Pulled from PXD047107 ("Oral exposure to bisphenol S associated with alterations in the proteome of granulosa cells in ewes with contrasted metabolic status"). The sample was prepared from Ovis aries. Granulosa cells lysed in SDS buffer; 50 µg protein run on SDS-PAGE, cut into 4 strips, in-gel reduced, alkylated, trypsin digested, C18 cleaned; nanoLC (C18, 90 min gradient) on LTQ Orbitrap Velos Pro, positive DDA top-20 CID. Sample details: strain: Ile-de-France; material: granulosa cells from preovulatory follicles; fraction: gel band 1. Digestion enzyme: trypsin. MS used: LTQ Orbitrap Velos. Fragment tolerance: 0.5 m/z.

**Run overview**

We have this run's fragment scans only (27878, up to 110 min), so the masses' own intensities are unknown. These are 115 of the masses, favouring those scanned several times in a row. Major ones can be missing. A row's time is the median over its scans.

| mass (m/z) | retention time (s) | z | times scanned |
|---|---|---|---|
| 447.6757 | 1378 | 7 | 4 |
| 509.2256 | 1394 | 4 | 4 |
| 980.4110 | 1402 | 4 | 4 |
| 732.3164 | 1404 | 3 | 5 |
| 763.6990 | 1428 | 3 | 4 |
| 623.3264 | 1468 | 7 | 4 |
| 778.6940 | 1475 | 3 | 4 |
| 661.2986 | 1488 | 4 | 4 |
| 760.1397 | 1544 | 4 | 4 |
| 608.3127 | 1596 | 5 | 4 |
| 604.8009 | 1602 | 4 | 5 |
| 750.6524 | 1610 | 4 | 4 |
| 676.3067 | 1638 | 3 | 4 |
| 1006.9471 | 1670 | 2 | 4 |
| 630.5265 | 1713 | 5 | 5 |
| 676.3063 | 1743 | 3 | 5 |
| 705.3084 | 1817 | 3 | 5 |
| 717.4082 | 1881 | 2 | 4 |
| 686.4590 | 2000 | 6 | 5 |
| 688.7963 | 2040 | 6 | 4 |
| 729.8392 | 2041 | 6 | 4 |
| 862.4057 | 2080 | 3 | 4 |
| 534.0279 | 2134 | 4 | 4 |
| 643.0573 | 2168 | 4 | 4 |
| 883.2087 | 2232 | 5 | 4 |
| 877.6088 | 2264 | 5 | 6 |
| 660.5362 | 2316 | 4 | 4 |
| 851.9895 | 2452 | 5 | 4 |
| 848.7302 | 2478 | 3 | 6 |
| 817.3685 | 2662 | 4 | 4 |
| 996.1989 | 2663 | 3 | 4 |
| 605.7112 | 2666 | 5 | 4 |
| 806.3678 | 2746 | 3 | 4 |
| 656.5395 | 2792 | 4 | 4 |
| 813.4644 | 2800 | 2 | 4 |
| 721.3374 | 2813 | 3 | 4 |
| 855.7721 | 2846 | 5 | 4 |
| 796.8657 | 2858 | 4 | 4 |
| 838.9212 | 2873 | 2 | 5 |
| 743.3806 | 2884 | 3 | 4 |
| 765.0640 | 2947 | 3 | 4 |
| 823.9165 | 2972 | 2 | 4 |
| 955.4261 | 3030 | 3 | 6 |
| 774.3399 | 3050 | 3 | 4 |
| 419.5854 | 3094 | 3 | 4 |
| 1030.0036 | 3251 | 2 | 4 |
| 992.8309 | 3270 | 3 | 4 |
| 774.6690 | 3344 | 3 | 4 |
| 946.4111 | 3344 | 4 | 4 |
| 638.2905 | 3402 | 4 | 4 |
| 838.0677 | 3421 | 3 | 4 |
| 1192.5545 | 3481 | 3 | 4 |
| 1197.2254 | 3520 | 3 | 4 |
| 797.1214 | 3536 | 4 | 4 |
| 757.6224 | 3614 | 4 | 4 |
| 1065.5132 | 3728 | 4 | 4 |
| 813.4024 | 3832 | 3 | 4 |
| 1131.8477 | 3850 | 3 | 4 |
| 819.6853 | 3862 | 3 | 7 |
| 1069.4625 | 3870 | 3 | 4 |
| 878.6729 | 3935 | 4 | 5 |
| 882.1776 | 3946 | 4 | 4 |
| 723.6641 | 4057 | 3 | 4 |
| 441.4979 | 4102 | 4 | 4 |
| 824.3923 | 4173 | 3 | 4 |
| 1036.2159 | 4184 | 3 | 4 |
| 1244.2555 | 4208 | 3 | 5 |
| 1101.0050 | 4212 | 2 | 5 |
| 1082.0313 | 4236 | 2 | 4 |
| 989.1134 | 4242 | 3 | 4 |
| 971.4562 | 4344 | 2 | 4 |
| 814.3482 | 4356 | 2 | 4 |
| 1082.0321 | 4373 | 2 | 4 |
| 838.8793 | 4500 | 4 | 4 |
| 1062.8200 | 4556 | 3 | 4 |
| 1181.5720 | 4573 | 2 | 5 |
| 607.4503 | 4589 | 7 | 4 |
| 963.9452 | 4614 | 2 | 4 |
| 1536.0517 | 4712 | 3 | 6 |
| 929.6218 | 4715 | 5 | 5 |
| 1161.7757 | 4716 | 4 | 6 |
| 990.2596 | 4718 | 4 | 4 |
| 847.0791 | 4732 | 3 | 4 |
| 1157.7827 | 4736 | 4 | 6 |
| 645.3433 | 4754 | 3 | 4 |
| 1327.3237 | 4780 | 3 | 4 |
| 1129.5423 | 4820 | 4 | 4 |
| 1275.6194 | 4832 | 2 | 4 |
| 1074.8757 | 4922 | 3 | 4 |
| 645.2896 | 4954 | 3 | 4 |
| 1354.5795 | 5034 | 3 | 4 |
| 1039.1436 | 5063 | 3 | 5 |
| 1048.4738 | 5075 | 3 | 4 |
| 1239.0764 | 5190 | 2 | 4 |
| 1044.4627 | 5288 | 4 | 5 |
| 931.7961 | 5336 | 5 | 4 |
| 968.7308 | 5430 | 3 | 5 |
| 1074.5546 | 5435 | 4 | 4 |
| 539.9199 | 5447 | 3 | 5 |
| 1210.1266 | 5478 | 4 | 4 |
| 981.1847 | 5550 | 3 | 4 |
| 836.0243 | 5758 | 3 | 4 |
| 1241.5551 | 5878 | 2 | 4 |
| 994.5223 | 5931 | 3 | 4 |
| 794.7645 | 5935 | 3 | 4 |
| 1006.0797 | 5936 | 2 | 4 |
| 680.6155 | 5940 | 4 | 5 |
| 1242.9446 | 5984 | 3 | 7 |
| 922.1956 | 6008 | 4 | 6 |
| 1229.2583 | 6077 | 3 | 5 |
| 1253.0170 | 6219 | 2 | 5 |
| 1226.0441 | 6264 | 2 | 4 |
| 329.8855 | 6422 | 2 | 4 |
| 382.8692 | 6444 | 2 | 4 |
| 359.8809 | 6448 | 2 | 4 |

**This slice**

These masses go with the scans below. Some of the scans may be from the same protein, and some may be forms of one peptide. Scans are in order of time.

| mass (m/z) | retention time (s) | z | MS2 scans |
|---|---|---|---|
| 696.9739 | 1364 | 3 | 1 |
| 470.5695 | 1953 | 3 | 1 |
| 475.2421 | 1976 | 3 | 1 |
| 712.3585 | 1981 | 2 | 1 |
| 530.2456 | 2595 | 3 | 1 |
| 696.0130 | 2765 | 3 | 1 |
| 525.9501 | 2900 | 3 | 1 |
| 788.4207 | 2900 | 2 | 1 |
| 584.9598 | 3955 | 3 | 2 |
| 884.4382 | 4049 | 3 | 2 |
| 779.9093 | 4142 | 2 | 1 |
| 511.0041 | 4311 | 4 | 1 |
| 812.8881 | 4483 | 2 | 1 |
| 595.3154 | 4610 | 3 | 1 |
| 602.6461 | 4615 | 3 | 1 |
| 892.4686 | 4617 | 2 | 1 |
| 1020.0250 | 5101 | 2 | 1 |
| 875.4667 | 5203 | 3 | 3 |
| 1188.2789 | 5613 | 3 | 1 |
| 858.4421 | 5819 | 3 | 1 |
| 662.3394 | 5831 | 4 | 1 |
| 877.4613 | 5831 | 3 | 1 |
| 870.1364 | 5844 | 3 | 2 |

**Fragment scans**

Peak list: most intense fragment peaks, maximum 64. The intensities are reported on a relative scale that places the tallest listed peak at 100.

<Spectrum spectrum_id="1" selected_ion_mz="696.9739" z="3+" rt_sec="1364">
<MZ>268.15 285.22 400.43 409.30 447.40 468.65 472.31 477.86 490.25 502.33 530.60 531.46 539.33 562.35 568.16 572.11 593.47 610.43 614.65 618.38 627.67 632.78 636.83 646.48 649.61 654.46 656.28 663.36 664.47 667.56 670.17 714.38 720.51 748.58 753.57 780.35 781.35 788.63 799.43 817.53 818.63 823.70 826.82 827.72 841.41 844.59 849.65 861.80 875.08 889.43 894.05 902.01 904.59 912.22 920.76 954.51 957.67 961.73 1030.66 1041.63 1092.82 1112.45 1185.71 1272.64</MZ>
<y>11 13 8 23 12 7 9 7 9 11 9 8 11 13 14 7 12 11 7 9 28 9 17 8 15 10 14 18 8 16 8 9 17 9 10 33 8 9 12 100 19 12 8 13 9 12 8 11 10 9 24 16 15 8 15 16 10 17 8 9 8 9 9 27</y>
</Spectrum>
Ions assigned:
y4: 447.40
y5 +D: 562.35
y6 +T: 663.36
y7 +G: 720.51
y8 +P: 817.53
y8 2+: 409.30
y9 +S: 904.59
y10 +G: 961.73
b2 +M(+15.99)H: 285.22
b5 +PVE: 610.43
b6 +G: 667.56
b7 +I: 780.35
b8 +C(+71.04): 954.51
b8 2+: 477.86
b9 +S: 1041.63
b11 +SG: 1185.71
b11 2+: 593.47
b12 +S: 1272.64
b12 2+: 636.83
y8-H2O: 799.43
y8-H2O 2+: 400.43
y6 M+1: 664.47
b7 M+1: 781.35
y8 M+1: 818.63
Peptide call: M(+15.99)HPVEGIC(+71.04)SSGSPGTDSQGR
Est. probability: 0.70

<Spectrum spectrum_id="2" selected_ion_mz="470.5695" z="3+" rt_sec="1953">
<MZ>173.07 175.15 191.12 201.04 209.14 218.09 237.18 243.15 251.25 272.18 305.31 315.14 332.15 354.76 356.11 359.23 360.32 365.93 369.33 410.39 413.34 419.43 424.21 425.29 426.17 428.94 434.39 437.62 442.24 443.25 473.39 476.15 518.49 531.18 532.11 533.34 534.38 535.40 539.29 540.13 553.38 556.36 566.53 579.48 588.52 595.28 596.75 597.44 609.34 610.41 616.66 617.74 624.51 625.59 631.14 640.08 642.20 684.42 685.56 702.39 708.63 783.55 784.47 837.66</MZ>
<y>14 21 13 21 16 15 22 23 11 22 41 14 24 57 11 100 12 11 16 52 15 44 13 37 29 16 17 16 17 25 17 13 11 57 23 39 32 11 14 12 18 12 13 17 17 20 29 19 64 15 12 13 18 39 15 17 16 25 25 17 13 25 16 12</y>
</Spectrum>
Ions assigned:
y1 +R: 175.15
y2 +P: 272.18
y3 +S: 359.23
y5 +HL: 609.34
y5 2+: 305.31
y6 2+ +V: 354.76
y7 2+ +E: 419.43
y10 2+ +NQL: 596.75
y11 2+ +G: 625.59
b2 +C(+57.02)G: 218.09
b3 +N: 332.15
b6 +QLE: 702.39
b3-NH3: 315.14
y3 M+1: 360.32
y5 M+1: 610.41
Peptide call: C(+57.02)GNQLEVHLSPR
Est. probability: 0.99

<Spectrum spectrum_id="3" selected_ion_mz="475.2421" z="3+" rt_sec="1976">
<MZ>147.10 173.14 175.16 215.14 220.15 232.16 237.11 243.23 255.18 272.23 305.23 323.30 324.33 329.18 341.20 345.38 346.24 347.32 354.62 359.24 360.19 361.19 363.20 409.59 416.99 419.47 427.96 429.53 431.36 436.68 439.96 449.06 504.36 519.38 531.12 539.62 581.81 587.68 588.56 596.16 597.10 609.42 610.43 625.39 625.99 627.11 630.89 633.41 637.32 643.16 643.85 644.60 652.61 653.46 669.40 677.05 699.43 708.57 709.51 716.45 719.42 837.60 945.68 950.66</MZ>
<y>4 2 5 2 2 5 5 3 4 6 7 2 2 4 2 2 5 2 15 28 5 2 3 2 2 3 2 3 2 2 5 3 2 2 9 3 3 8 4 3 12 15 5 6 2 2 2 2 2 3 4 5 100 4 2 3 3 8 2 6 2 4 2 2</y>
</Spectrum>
Against scan 2, this peptide measures about 14.02 Da heavier. The peaks in common include that scan's y1, y2, y3, y5, y7 2+ and y10 2+. Shifted by that mass: scan 2's b2 to 232.16, b3 to 346.24, b6 to 716.45.
Ions assigned:
y1 +R: 175.16
y2 +P: 272.23
y3 +S: 359.24
y5 +HL: 609.42
y6 +V: 708.57
y7 +E: 837.60
y7 2+: 419.47
y8 +L: 950.66
y10 2+ +NQ: 597.10
b2 +C(+71.04)G: 232.16
b3 +N: 346.24
b6 +QLE: 716.45
y9-H2O 2+: 531.12
y6 2+ or y9-H2O 3+: 354.62
y3 M+1: 360.19
y5 M+1: 610.43
y6 M+1: 709.51
Peptide call: C(+71.04)GNQLEVHLSPR
Est. probability: 0.75

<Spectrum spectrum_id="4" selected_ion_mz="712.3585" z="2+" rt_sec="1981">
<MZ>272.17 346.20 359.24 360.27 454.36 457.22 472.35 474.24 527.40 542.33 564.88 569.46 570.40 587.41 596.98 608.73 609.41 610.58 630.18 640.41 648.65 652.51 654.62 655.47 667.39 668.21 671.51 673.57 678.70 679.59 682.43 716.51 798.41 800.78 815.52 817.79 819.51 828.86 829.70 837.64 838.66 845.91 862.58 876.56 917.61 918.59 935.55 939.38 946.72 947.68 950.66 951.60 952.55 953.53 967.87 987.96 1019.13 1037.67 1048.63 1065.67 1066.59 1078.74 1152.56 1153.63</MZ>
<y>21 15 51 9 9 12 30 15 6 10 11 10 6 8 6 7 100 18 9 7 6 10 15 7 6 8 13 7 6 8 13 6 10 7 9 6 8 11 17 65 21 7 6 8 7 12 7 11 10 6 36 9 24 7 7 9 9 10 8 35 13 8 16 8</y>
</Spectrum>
Compared with scan 2, this peptide measures about 14.02 Da heavier. Shared peaks include that scan's y2, y3, y5 and y10 2+. Moved by the same mass: that scan's b3 to 346.20, b6 to 716.51.
Ions assigned:
y2 +PR: 272.17
y3 +S: 359.24
y4 +L: 472.35
y5 +H: 609.41
y7 +EV: 837.64
y8 +L: 950.66
y9 +Q: 1078.74
y10 2+ +N: 596.98
b3 +C(+71.04)GN: 346.20
b4 +Q: 474.24
b5 +L: 587.41
b6 +E: 716.51
b7 +V: 815.52
b8 +H: 952.55
b9 +L: 1065.67
b10 +S: 1152.56
y4-H2O: 454.36
y7-H2O: 819.51
b4-NH3: 457.22
b7-NH3: 798.41
b8-NH3: 935.55
b9-NH3: 1048.63
y3 M+1: 360.27
y5 M+1: 610.58
y7 M+1: 838.66
y8 M+1: 951.60
b8 M+1: 953.53
b9 M+1: 1066.59
b10 M+1: 1153.63
Peptide call: C(+71.04)GNQLEVHLSPR
Est. probability: 0.70

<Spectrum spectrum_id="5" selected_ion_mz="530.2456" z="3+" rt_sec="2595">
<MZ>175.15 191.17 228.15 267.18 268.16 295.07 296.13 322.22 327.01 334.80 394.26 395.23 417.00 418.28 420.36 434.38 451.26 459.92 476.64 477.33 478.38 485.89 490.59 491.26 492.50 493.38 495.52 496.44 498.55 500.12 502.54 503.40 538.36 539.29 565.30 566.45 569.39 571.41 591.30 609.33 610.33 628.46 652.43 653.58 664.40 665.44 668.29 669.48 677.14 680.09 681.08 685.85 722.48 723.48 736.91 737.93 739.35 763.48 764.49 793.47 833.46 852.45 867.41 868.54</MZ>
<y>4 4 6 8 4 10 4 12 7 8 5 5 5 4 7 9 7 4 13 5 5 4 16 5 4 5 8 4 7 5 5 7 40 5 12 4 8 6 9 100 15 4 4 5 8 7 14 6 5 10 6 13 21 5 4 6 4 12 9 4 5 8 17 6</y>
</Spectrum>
Ions assigned:
y1 +R: 175.15
y2 +F: 322.22
y3 +E: 451.26
y4 +S: 538.36
y5 +A: 609.33
y6 +I: 722.48
y7 +A: 793.47
y8 2+ +C(+57.02): 477.33
y11 2+ +KEC(+57.02): 685.85
b7: 867.41
b7 2+: 434.38
b8 2+ +I: 490.59
y5-H2O: 591.30
a2: 191.17
y4 M+1: 539.29
y5 M+1: 610.33
y6 M+1: 723.48
b7 M+1: 868.54
Peptide call: AFKEC(+57.02)C(+57.02)AIASEFR
Est. probability: 0.99

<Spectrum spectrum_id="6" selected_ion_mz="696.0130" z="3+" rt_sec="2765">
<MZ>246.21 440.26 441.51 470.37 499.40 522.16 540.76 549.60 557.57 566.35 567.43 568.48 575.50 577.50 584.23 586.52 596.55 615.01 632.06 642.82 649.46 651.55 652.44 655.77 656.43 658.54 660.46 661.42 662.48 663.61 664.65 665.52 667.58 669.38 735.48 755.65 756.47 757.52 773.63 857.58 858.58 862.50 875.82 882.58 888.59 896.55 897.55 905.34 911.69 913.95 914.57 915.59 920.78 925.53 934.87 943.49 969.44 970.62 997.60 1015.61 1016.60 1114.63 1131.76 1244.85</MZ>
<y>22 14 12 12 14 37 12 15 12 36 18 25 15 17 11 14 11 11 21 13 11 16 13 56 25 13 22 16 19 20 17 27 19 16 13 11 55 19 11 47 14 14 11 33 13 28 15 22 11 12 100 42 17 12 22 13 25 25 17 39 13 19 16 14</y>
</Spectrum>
Ions assigned:
y2 +VK: 246.21
y6: 756.47
y7 +T: 857.58
y8 +G: 914.57
y9 +T: 1015.61
y16 2+: 943.49
b6: 735.48
b7 +F: 882.58
b8 +S: 969.44
b10 2+ +TT: 586.52
b11 2+ +G: 615.01
b12 2+ +T: 665.52
b16 2+: 920.78
y8-H2O: 896.55
b10-H2O 2+: 577.50
b14-H2O 2+: 773.63
b16-H2O 2+: 911.69
y4 or b14 3+: 522.16
y6 M+1: 757.52
y7 M+1: 858.58
y8-H2O M+1: 897.55
y8 M+1: 915.59
y9 M+1: 1016.60
Peptide call: AKYKEDFSTTGTAYFEVK picked at isotope +1
Est. probability: 0.99

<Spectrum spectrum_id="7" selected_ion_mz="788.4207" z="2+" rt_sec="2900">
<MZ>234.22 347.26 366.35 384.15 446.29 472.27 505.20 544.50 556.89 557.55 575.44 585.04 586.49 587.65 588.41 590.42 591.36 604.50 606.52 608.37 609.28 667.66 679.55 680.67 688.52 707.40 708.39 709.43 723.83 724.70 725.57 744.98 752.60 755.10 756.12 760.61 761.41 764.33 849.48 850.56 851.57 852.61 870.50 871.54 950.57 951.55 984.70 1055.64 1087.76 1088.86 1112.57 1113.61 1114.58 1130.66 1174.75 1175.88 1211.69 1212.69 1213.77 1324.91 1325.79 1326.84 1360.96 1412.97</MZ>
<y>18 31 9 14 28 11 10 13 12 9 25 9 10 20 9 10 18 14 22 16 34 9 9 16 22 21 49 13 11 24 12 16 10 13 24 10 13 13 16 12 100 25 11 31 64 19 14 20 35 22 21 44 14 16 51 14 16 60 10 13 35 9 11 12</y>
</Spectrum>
Ions assigned:
y2 +SK: 234.22
y3 +I: 347.26
y4 +V: 446.29
y5 +E: 575.44
y6 +L: 688.52
y7 +Y: 851.57
y8 +V: 950.57
y9 +H: 1087.76
y9 2+: 544.50
y10 +S: 1174.75
y12 +SV: 1360.96
y13 2+ +S: 724.70
b10: 1130.66
b5-NH3: 472.27
b6-H2O: 608.37
b6-NH3: 609.28
b7-H2O: 707.40
b7-NH3: 708.39
b8-H2O: 870.50
b10-H2O: 1112.57
b10-NH3: 1113.61
b11-H2O: 1211.69
b11-NH3: 1212.69
b12-NH3: 1325.79
b7-NH3 M+1: 709.43
y7 M+1: 852.61
y8 M+1: 951.55
y9 M+1: 1088.86
b10-NH3 M+1: 1114.58
y10 M+1: 1175.88
b11-NH3 M+1: 1213.77
b12-NH3 M+1: 1326.84
Peptide call: QSSVSHVYLEVISK
Est. probability: 0.99

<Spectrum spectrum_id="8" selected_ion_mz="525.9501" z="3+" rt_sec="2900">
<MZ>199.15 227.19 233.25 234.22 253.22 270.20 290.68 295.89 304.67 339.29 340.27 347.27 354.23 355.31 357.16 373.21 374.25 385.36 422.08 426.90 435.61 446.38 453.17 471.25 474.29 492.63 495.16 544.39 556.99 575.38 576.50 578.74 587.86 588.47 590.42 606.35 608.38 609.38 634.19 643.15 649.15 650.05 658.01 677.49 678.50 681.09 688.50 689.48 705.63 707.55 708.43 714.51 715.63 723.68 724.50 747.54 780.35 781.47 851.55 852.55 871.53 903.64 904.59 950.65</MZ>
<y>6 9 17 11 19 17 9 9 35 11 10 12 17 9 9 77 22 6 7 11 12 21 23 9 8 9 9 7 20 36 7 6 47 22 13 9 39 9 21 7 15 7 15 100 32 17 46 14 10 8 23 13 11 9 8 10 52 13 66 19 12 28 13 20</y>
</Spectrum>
Same neutral mass as scan 7, in a different charge state and at about the same time. Shared peaks include that scan's y2, y3, y4, y5, y6, y7, y8 and y9 2+.
Ions assigned:
y2 +SK: 234.22
y3 +I: 347.27
y4 +V: 446.38
y5 +E: 575.38
y6 +L: 688.50
y7 +Y: 851.55
y8 +V: 950.65
y9 2+ +H: 544.39
y10 2+ +S: 587.86
y12 2+ +SV: 681.09
b2-NH3: 199.15
b4-NH3: 385.36
b5-H2O: 471.25
b6-H2O: 608.38
b7-H2O 2+: 354.23
b10-H2O 2+: 556.99
b11-H2O 2+: 606.35
y5 M+1: 576.50
b6-H2O M+1: 609.38
y6 M+1: 689.48
y7 M+1: 852.55
Peptide call: QSSVSHVYLEVISK
Est. probability: 0.99

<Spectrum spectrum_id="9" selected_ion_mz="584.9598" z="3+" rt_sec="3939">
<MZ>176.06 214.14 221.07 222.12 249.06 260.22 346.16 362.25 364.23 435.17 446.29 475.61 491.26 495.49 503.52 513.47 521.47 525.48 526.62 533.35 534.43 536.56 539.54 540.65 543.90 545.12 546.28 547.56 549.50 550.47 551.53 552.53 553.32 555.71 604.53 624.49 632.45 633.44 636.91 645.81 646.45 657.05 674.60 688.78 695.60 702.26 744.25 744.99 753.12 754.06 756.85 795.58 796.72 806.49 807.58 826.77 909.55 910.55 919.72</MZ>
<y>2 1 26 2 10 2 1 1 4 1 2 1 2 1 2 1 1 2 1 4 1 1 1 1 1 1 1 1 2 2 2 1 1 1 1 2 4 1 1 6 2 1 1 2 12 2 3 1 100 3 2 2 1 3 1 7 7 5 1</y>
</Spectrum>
Ions assigned:
y7: 806.49
y11 2+: 645.81
y12 2+ +V: 695.60
y13 2+ +D: 753.12
y14 2+ +F: 826.77
y14 3+: 551.53
b2 +TF: 249.06
b3 +D: 364.23
a2: 221.07
y7 M+1: 807.58
Peptide call: TFDVNQEISDLESKK
Est. probability: 0.99

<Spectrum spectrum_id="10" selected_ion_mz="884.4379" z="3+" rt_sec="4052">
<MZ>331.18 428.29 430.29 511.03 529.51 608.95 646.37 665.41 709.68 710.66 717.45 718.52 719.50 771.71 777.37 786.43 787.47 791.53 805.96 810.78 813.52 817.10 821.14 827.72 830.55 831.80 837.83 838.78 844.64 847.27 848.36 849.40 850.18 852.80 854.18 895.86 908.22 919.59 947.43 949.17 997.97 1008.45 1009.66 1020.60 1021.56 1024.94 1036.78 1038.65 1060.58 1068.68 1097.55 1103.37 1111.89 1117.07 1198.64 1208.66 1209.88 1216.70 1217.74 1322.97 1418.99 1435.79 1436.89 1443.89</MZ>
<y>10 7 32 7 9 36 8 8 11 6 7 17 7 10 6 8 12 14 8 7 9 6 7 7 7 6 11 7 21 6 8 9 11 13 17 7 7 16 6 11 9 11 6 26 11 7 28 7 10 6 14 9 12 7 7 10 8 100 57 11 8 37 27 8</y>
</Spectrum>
Ions assigned:
y4: 430.29
y5 +V: 529.51
y7 +DM(+15.99): 791.53
y8 +Q: 919.59
y9 +T: 1020.60
y9 2+: 511.03
y11 +PV: 1216.70
y11 2+: 608.95
y12 2+ +I: 665.41
y13 +N: 1443.89
b6: 646.37
b7 +A: 717.45
b9 +YQ: 1008.45
b11 +SI: 1208.66
b13 +NI: 1435.79
b13 2+: 718.52
b20 2+: 1111.89
y11-H2O: 1198.64
y15-H2O 2+: 813.52
b13-H2O 2+: 709.68
y9 M+1: 1021.56
y11 M+1: 1217.74
b13 M+1: 1436.89
Peptide call: DKLSDSAYQSINIPVTQDM(+15.99)VPSAR
Est. probability: 0.90

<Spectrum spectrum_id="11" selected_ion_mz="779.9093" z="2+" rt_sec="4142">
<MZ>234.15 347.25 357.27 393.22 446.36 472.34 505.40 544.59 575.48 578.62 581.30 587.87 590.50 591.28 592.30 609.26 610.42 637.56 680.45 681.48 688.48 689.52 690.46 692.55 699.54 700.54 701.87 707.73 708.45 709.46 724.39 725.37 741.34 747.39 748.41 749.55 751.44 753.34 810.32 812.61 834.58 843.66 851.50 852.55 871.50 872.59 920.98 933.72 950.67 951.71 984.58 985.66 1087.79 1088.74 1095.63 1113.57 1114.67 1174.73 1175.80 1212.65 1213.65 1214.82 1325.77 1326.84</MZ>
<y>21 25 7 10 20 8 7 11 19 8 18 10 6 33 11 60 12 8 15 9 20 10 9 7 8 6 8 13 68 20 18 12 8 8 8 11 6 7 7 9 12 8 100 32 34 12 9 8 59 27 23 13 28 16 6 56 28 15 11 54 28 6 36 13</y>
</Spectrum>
Against scan 7, the neutral mass is about 17.02 Da lighter. The peaks in common include scan 7's y5, y6, y7, y8, y9, y9 2+, y10 and y13 2+. Moved by the same mass: scan 7's b10 to 1113.57.
Ions assigned:
y2 +SK: 234.15
y3 +I: 347.25
y4 +V: 446.36
y5 +E: 575.48
y6 +L: 688.48
y7 +Y: 851.50
y8 +V: 950.67
y9 +H: 1087.79
y9 2+: 544.59
y10 +S: 1174.73
y10 2+: 587.87
y11 2+ +V: 637.56
y13 2+ +SS: 724.39
b5: 472.34
b6 +H: 609.26
b7 +V: 708.45
b8 +Y: 871.50
b9 +L: 984.58
b10 +E: 1113.57
b11 +V: 1212.65
b12 +I: 1325.77
y8-NH3: 933.72
b6-H2O: 591.28
b10-H2O: 1095.63
a4: 357.27
a6: 581.30
a7: 680.45
b6 M+1: 610.42
y6 M+1: 689.52
b7 M+1: 709.46
y7 M+1: 852.55
b8 M+1: 872.59
y8 M+1: 951.71
b9 M+1: 985.66
y9 M+1: 1088.74
b10 M+1: 1114.67
y10 M+1: 1175.80
b11 M+1: 1213.65
b12 M+1: 1326.84
Peptide call: (-17.03)-QSSVSHVYLEVISK
Est. probability: 0.99

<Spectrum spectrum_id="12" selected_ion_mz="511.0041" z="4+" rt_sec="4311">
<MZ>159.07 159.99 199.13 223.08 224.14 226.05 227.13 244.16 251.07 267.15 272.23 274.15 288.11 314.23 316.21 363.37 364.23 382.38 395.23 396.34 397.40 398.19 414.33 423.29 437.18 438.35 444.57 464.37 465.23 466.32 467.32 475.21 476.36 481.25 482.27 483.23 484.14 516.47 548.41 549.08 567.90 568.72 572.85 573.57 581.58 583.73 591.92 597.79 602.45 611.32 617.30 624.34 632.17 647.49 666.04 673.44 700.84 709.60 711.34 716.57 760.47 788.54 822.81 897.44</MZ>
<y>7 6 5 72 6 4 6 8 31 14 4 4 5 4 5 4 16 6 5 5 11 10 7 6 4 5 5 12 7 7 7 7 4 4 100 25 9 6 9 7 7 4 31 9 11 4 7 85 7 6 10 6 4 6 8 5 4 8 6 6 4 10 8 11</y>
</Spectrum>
Ions assigned:
y2 +PK: 244.16
y5 +HHV: 617.30
y6 +V: 716.57
y9 2+ +LWE: 572.85
y10 2+ +W: 666.04
y14 3+: 597.79
b2 +SY: 251.07
b5 +FPE: 624.34
b6 +S: 711.34
b7 +W: 897.44
y2-NH3: 227.13
a2: 223.08
W immonium: 159.07
Peptide call: SYFPESWLWEVHHVPK
Est. probability: 0.99

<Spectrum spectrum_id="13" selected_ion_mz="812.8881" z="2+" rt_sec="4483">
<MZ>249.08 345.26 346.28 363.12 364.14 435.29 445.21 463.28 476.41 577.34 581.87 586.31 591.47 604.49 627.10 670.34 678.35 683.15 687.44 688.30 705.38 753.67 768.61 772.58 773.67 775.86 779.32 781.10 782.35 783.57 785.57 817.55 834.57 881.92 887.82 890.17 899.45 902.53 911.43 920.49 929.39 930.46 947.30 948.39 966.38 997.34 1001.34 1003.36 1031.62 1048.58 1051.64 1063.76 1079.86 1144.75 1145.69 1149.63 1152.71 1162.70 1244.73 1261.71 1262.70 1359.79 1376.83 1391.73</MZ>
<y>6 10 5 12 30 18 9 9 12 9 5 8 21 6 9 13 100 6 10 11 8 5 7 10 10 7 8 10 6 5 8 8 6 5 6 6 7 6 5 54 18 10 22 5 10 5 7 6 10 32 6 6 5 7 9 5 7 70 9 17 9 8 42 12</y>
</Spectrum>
Against scan 9, the neutral mass is about 128.10 Da lighter. The peaks in common include scan 9's b2 and b3. Moved by the same mass, divided by the ion's charge: that scan's y7 to 678.35 (y6 here), y11 2+ to 581.87 (y10 2+ here).
Ions assigned:
y3 +ESK: 363.12
y4 +L: 476.41
y5 +D: 591.47
y6 +S: 678.35
y8 +EI: 920.49
y9 +Q: 1048.58
y10 +N: 1162.70
y10 2+: 581.87
y11 +V: 1261.71
y12 +D: 1376.83
b2 +TF: 249.08
b3 +D: 364.14
b4 +V: 463.28
b5 +N: 577.34
b6 +Q: 705.38
b7 +E: 834.57
b8 +I: 947.30
b10 +SD: 1149.63
b12 +LE: 1391.73
y3-H2O: 345.26
y8-H2O: 902.53
y9-NH3: 1031.62
y10-H2O: 1144.75
y10-NH3: 1145.69
y12-NH3: 1359.79
b4-H2O: 445.21
b6-H2O: 687.44
b6-NH3: 688.30
b7-NH3: 817.55
b8-H2O: 929.39
a4: 435.29
b11-H2O or y11-NH3: 1244.73
b8 M+1: 948.39
Peptide call: TFDVNQEISDLESK
Est. probability: 0.99

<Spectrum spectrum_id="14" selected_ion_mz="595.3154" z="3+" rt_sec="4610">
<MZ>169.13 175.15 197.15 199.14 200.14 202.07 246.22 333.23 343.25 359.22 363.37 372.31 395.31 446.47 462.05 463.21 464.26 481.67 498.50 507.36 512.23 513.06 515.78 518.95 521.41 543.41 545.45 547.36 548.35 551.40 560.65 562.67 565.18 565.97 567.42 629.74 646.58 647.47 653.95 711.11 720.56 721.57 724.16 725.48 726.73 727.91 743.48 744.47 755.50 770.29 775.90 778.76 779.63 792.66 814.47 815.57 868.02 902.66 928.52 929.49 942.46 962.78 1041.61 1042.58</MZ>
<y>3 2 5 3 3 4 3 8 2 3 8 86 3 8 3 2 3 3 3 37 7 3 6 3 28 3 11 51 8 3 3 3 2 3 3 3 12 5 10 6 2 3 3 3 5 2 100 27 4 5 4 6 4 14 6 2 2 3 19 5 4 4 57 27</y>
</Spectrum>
Ions assigned:
y2 +AR: 246.22
y3 +S: 333.23
y4 +L: 446.47
y5 +T: 547.36
y6 +V: 646.58
y7 +P: 743.48
y7 2+: 372.31
b7: 814.47
b9 +GG: 928.52
b10 +I: 1041.61
b10 2+: 521.41
y7-H2O: 725.48
y5 M+1: 548.35
y6 M+1: 647.47
y7 M+1: 744.47
b7 M+1: 815.57
b9 M+1: 929.49
b10 M+1: 1042.58
Peptide call: DSFDHLVGGIPVTLSAR
Est. probability: 0.99

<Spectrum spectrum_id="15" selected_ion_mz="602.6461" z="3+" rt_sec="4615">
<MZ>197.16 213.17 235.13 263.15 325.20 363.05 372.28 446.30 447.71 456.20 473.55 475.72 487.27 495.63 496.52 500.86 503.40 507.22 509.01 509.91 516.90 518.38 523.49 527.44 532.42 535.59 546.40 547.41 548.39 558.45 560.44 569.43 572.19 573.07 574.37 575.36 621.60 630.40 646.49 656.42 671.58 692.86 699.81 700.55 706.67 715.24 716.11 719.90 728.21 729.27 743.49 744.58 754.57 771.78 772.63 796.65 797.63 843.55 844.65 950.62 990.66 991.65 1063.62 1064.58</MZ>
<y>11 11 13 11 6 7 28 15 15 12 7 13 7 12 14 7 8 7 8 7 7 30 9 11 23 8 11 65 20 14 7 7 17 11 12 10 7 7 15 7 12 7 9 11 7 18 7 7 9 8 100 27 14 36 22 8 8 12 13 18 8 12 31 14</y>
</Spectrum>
Ions assigned: none
Peptide call: no peptide assigned

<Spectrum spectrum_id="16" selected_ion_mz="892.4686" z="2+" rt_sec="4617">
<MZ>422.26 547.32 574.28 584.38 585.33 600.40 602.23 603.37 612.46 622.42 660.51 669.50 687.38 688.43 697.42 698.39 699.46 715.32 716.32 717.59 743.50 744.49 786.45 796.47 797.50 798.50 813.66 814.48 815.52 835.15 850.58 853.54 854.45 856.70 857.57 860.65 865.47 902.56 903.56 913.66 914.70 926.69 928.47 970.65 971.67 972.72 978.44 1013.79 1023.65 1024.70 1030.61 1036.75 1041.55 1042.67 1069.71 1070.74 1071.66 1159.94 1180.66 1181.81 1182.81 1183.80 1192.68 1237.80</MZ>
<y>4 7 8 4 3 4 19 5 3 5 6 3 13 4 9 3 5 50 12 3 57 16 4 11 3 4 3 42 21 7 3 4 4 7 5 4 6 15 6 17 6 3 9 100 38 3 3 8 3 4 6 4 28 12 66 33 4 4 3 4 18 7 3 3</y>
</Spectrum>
Same neutral mass as scan 14, at another charge and at about the same time. Shared peaks include scan 14's b7, b9, b10, y5 and y7.
Ions assigned:
y5: 547.32
y7 +PV: 743.50
y8 +I: 856.70
y9 +G: 913.66
y10 +G: 970.65
y11 +V: 1069.71
y12 +L: 1182.81
y13 2+ +H: 660.51
b5: 602.23
b6 +L: 715.32
b7 +V: 814.48
b9 +GG: 928.47
b10 +I: 1041.55
b12 +PV: 1237.80
b5-H2O: 584.38
b6-H2O: 697.42
b7-H2O: 796.47
b8-H2O: 853.54
b10-H2O: 1023.65
a5: 574.28
a6: 687.38
a7: 786.45
b5 M+1: 603.37
b6-H2O M+1: 698.39
b6 M+1: 716.32
y7 M+1: 744.49
b7-H2O M+1: 797.50
b7 M+1: 815.52
y8 M+1: 857.57
y9 M+1: 914.70
y10 M+1: 971.67
b10 M+1: 1042.67
y11 M+1: 1070.74
y12 M+1: 1183.80
Peptide call: DSFDHLVGGIPVTLSAR
Est. probability: 0.99

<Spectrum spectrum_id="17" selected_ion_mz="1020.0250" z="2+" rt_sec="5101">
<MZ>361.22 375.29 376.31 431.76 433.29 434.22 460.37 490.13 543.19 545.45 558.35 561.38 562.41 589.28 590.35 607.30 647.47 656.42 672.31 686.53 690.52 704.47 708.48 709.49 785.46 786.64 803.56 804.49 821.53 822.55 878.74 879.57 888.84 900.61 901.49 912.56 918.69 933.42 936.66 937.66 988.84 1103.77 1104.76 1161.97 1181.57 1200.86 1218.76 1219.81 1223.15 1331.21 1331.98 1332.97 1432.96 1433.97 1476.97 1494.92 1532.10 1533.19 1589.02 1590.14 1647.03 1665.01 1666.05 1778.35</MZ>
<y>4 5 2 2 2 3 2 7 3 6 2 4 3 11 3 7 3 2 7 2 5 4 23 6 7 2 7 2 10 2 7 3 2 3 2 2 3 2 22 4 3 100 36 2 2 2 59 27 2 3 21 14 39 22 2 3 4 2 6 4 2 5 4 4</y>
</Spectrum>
Ions assigned:
y3 +ISR: 375.29
y5 +GI: 545.45
y8 +GIY: 878.74
y10 +PQ: 1103.77
y11 +D: 1218.76
y13 +TL: 1432.96
y14 +V: 1532.10
y15 +G: 1589.02
b6: 607.30
b9 +TLD: 936.66
b14: 1494.92
b16 +GI: 1665.01
y9-H2O: 988.84
b4-H2O: 433.29
b6-H2O: 589.28
b9-H2O: 918.69
b14-H2O: 1476.97
b16-H2O: 1647.03
b7 or y6: 708.48
b8 or y7: 821.53
y12 or b13: 1331.98
b6-H2O M+1: 590.35
y8 M+1: 879.57
b9 M+1: 937.66
y10 M+1: 1104.76
y11 M+1: 1219.81
y13 M+1: 1433.97
y14 M+1: 1533.19
y15 M+1: 1590.14
b16 M+1: 1666.05
Peptide call: ESYAGVTLDPQGIYGIISR
Est. probability: 0.99

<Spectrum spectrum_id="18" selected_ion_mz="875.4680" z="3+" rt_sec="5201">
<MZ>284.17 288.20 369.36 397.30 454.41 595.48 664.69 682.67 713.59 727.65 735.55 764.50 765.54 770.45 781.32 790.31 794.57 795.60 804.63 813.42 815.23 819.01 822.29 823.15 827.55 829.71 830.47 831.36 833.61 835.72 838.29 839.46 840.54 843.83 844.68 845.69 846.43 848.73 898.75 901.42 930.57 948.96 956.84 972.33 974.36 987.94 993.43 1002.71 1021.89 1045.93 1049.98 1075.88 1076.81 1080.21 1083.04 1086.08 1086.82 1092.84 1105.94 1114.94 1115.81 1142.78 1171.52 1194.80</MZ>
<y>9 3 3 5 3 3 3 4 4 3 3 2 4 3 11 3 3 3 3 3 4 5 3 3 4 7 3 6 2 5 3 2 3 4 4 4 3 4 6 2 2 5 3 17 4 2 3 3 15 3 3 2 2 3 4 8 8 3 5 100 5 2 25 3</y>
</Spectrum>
Ions assigned:
y5: 595.48
y7 +SL: 795.60
y13 2+: 713.59
y18 2+: 972.33
y19 2+ +V: 1021.89
y20 2+ +E: 1086.08
y21 2+ +G: 1114.94
y22 2+ +I: 1171.52
y22 3+: 781.32
b3 +GLL: 284.17
b5 +IG: 454.41
b7 +EV: 682.67
b8 +M(+15.99): 829.71
b11 +SAV: 1086.82
Peptide call: GLLIGEVM(+15.99)SAVLSEEGIDSLTHLPK
Est. probability: 0.99

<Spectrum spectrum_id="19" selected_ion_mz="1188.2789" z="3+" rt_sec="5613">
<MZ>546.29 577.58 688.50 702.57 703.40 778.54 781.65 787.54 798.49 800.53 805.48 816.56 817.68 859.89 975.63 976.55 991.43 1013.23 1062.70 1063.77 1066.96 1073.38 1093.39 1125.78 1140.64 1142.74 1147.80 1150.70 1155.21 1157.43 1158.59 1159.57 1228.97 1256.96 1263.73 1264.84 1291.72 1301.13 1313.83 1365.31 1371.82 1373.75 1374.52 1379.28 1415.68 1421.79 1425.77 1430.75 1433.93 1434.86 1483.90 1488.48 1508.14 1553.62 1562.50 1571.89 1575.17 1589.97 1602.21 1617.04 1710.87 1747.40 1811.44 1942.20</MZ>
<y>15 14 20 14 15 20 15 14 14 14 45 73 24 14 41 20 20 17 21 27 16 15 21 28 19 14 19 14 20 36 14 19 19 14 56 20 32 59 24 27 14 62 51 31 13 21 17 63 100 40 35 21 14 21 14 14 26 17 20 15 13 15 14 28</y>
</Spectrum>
Ions assigned:
y5: 546.29
y7 +C(+57.02)V: 805.48
y9 +GI: 975.63
y10 +S: 1062.70
y12 +SN: 1263.73
y14 +GI: 1433.93
y16 +GV: 1589.97
y17 2+ +Q: 859.89
y20 2+ +WEV: 1066.96
y26 2+: 1373.75
y29 2+ +FVL: 1553.62
b6: 703.40
b7 +L: 816.56
b14: 1617.04
b26 2+: 1379.28
y7-H2O: 787.54
y16-H2O: 1571.89
b7-H2O: 798.49
b25-H2O 2+: 1313.83
b7 M+1: 817.68
y9 M+1: 976.55
y12 M+1: 1264.84
y14 M+1: 1434.86
Peptide call: SQLQFVLPDSLTTWEVQGVGISNSGIC(+57.02)VANTLK picked at isotope +1
Est. probability: 0.85
Other possibilities: SQLQFVLPDSLTTWEVQ(+0.98)GVGISNSGIC(+57.02)VANTLK (0.05)
The 1 Da shift has two readings: isotope or deamidation.

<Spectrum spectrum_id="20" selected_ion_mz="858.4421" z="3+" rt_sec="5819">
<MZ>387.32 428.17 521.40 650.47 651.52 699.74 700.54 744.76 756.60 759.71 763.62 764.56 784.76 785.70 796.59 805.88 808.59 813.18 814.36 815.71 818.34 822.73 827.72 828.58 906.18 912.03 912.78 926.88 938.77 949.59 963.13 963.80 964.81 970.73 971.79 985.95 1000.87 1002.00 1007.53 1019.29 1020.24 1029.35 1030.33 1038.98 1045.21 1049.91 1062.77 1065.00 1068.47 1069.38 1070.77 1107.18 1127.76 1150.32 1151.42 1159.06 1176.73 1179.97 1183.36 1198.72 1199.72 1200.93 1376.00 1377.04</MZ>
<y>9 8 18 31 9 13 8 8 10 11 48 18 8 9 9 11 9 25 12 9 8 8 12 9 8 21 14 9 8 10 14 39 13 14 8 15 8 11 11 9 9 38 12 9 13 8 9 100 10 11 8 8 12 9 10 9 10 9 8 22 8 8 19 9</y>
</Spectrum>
Ions assigned:
y4: 521.40
y5 +E: 650.47
y6 +L: 763.62
y8 +TV: 963.80
y9 +V: 1062.77
y12 2+ +PSE(+21.98): 699.74
y14 2+ +NL: 813.18
y16 2+ +VV: 912.03
y17 2+ +F: 985.95
y18 2+ +S: 1029.35
y19 2+ +A: 1065.00
b10: 949.59
b12 +NL: 1176.73
b18 2+: 906.18
y5 M+1: 651.52
y6 M+1: 764.56
y8 M+1: 964.81
Peptide call: SSDGVASFVVNLPSEVTVLEFNIK plus a sodium ion in place of a proton (+21.982 Da), site not determined
Est. probability: 0.90

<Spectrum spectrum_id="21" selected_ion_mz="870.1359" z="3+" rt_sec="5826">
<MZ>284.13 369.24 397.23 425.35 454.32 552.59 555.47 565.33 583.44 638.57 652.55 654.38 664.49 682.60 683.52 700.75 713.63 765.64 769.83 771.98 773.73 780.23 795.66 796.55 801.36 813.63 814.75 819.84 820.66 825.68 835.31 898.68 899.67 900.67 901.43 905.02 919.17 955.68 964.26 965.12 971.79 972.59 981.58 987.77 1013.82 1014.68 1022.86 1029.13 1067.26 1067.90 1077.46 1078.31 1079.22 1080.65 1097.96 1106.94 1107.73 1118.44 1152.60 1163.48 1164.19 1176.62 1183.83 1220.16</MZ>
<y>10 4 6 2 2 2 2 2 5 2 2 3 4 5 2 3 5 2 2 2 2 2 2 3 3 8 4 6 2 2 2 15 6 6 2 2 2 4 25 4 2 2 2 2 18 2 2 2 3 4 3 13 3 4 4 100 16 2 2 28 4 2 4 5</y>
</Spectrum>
Relative to scan 18, the neutral mass is about 16.00 Da lighter. The peaks in common include scan 18's b3, b5 and b7. Moved by the same mass, divided by the ion's charge: scan 18's b8 to 813.63, y18 2+ to 964.26, y19 2+ to 1013.82, y20 2+ to 1078.31, y21 2+ to 1106.94.
Ions assigned:
y10: 1080.65
y18 2+: 964.26
y19 2+ +V: 1013.82
y20 2+ +E: 1078.31
y21 2+ +G: 1106.94
y22 2+ +I: 1163.48
b3 +GLL: 284.13
b5 +IG: 454.32
b6 +E: 583.44
b7 +V: 682.60
b8 +M: 813.63
b9 +S: 900.67
b10 +A: 971.79
b12 +VL: 1183.83
y17 2+ or b18-H2O 2+: 898.68
b7 M+1: 683.52
b8 M+1: 814.75
Peptide call: GLLIGEVMSAVLSEEGIDSLTHLPK
Est. probability: 0.99

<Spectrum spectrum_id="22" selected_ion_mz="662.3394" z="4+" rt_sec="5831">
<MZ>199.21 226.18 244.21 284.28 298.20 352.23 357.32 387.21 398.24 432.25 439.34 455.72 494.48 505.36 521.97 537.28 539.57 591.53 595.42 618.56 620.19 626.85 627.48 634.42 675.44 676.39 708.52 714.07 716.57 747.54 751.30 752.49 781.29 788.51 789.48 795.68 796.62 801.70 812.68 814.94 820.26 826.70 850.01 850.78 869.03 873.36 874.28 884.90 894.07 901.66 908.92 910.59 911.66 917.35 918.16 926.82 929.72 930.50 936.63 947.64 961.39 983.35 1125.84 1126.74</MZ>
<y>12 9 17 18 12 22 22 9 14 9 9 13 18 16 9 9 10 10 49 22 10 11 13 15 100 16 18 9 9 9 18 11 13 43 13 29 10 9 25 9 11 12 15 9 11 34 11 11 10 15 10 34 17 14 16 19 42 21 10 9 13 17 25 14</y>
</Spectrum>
Relative to scan 21, the neutral mass is about 37.94 Da heavier. Shared peaks include scan 21's b3. Shifted by that mass, divided by the ion's charge: that scan's y18 2+ to 983.35, y21 2+ to 1125.84.
Ions assigned:
y2 +PK: 244.21
y3 +L: 357.32
y4 +H: 494.48
y5 +T: 595.42
y6 +L: 708.52
y7 +S: 795.68
y8 +D: 910.59
y18 2+: 983.35
y21 2+ +GEV: 1125.84
y22 3+ +I: 788.51
b3 +GLL: 284.28
b16 2+: 812.68
b17 2+ +I: 869.03
y2-H2O: 226.18
y7 M+1: 796.62
y8 M+1: 911.66
Peptide call: GLLIGEVMSAVLSEEGIDSLTHLPK and a calcium ion in place of two protons (+37.947 Da), position not fixed by the fragments
Est. probability: 0.90

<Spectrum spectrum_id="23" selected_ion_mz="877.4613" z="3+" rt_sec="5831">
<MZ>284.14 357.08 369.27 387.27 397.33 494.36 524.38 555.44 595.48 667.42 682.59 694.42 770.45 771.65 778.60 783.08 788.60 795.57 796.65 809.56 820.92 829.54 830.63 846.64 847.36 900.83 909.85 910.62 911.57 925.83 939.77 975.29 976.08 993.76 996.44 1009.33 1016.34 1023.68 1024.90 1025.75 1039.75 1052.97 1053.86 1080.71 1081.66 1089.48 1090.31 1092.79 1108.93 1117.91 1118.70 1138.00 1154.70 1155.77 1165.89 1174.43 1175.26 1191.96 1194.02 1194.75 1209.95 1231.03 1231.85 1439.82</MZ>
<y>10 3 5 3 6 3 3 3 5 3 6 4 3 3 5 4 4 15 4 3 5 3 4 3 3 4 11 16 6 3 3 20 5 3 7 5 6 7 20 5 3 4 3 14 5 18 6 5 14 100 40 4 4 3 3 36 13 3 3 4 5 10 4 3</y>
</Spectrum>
Ions assigned: none
Peptide call: none found

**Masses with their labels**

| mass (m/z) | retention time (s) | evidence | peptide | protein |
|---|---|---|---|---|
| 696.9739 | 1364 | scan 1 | M(+15.99)HPVEGIC(+71.04)SSGSPGTDSQGR (uncertain) | Complement C5 (A0AC11CZJ3), if the peptide is right |
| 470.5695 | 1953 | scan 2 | C(+57.02)GNQLEVHLSPR | Complement C5 (A0AC11CZJ3) |
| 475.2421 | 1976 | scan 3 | C(+71.04)GNQLEVHLSPR (uncertain) | Complement C5 (A0AC11CZJ3), if the peptide is right |
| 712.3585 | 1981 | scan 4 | C(+71.04)GNQLEVHLSPR (uncertain) | Complement C5 (A0AC11CZJ3), if the peptide is right |
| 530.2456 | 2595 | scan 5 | AFKEC(+57.02)C(+57.02)AIASEFR | Complement C5 (A0AC11CZJ3) |
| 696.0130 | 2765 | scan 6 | AKYKEDFSTTGTAYFEVK picked at isotope +1 | Complement C5 (A0AC11CZJ3) |
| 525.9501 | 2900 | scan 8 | QSSVSHVYLEVISK | Complement C5 (A0AC11CZJ3) |
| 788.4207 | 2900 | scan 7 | QSSVSHVYLEVISK | Complement C5 (A0AC11CZJ3) |
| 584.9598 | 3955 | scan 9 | TFDVNQEISDLESKK | Complement C5 (A0AC11CZJ3) |
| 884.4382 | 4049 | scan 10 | DKLSDSAYQSINIPVTQDM(+15.99)VPSAR | Complement C5 (A0AC11CZJ3) |
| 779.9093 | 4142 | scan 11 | (-17.03)-QSSVSHVYLEVISK | Complement C5 (A0AC11CZJ3) |
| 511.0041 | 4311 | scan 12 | SYFPESWLWEVHHVPK | Complement C5 (A0AC11CZJ3) |
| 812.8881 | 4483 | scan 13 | TFDVNQEISDLESK | Complement C5 (A0AC11CZJ3) |
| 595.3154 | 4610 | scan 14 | DSFDHLVGGIPVTLSAR | Complement C5 (A0AC11CZJ3) |
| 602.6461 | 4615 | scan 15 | not assigned | - |
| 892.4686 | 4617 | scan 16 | DSFDHLVGGIPVTLSAR | Complement C5 (A0AC11CZJ3) |
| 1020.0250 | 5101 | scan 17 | ESYAGVTLDPQGIYGIISR | Complement C5 (A0AC11CZJ3) |
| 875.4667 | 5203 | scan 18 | GLLIGEVM(+15.99)SAVLSEEGIDSLTHLPK | Complement C5 (A0AC11CZJ3) |
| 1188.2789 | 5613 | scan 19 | SQLQFVLPDSLTTWEVQGVGISNSGIC(+57.02)VANTLK picked at isotope +1 | Complement C5 (A0AC11CZJ3) |
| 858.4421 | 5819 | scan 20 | SSDGVASFVVNLPSEVTVLEFNIK plus a sodium ion in place of a proton (+21.982 Da), site not determined | Complement C5 (A0AC11CZJ3) |
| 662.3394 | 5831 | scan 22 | GLLIGEVMSAVLSEEGIDSLTHLPK and a calcium ion in place of two protons (+37.947 Da), position not fixed by the fragments | Complement C5 (A0AC11CZJ3) |
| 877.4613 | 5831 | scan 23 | not assigned | - |
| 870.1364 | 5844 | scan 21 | GLLIGEVMSAVLSEEGIDSLTHLPK | Complement C5 (A0AC11CZJ3) |

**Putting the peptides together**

- Scans 2, 5, 6, 7, 8, 9, 10, 11, 12, 13, 14, 16, 17, 18, 19, 20, 21 and 22: 13 peptides of Complement C5 (C5, A0AC11CZJ3). These scans cover residues 96-109, 203-220, 377-408, 413-436, 516-539, 567-578, 727-739, 767-782, 784-816, 937-955 and 981-1005 of its 1677 residues. Scans 1, 3 and 4 may belong here too.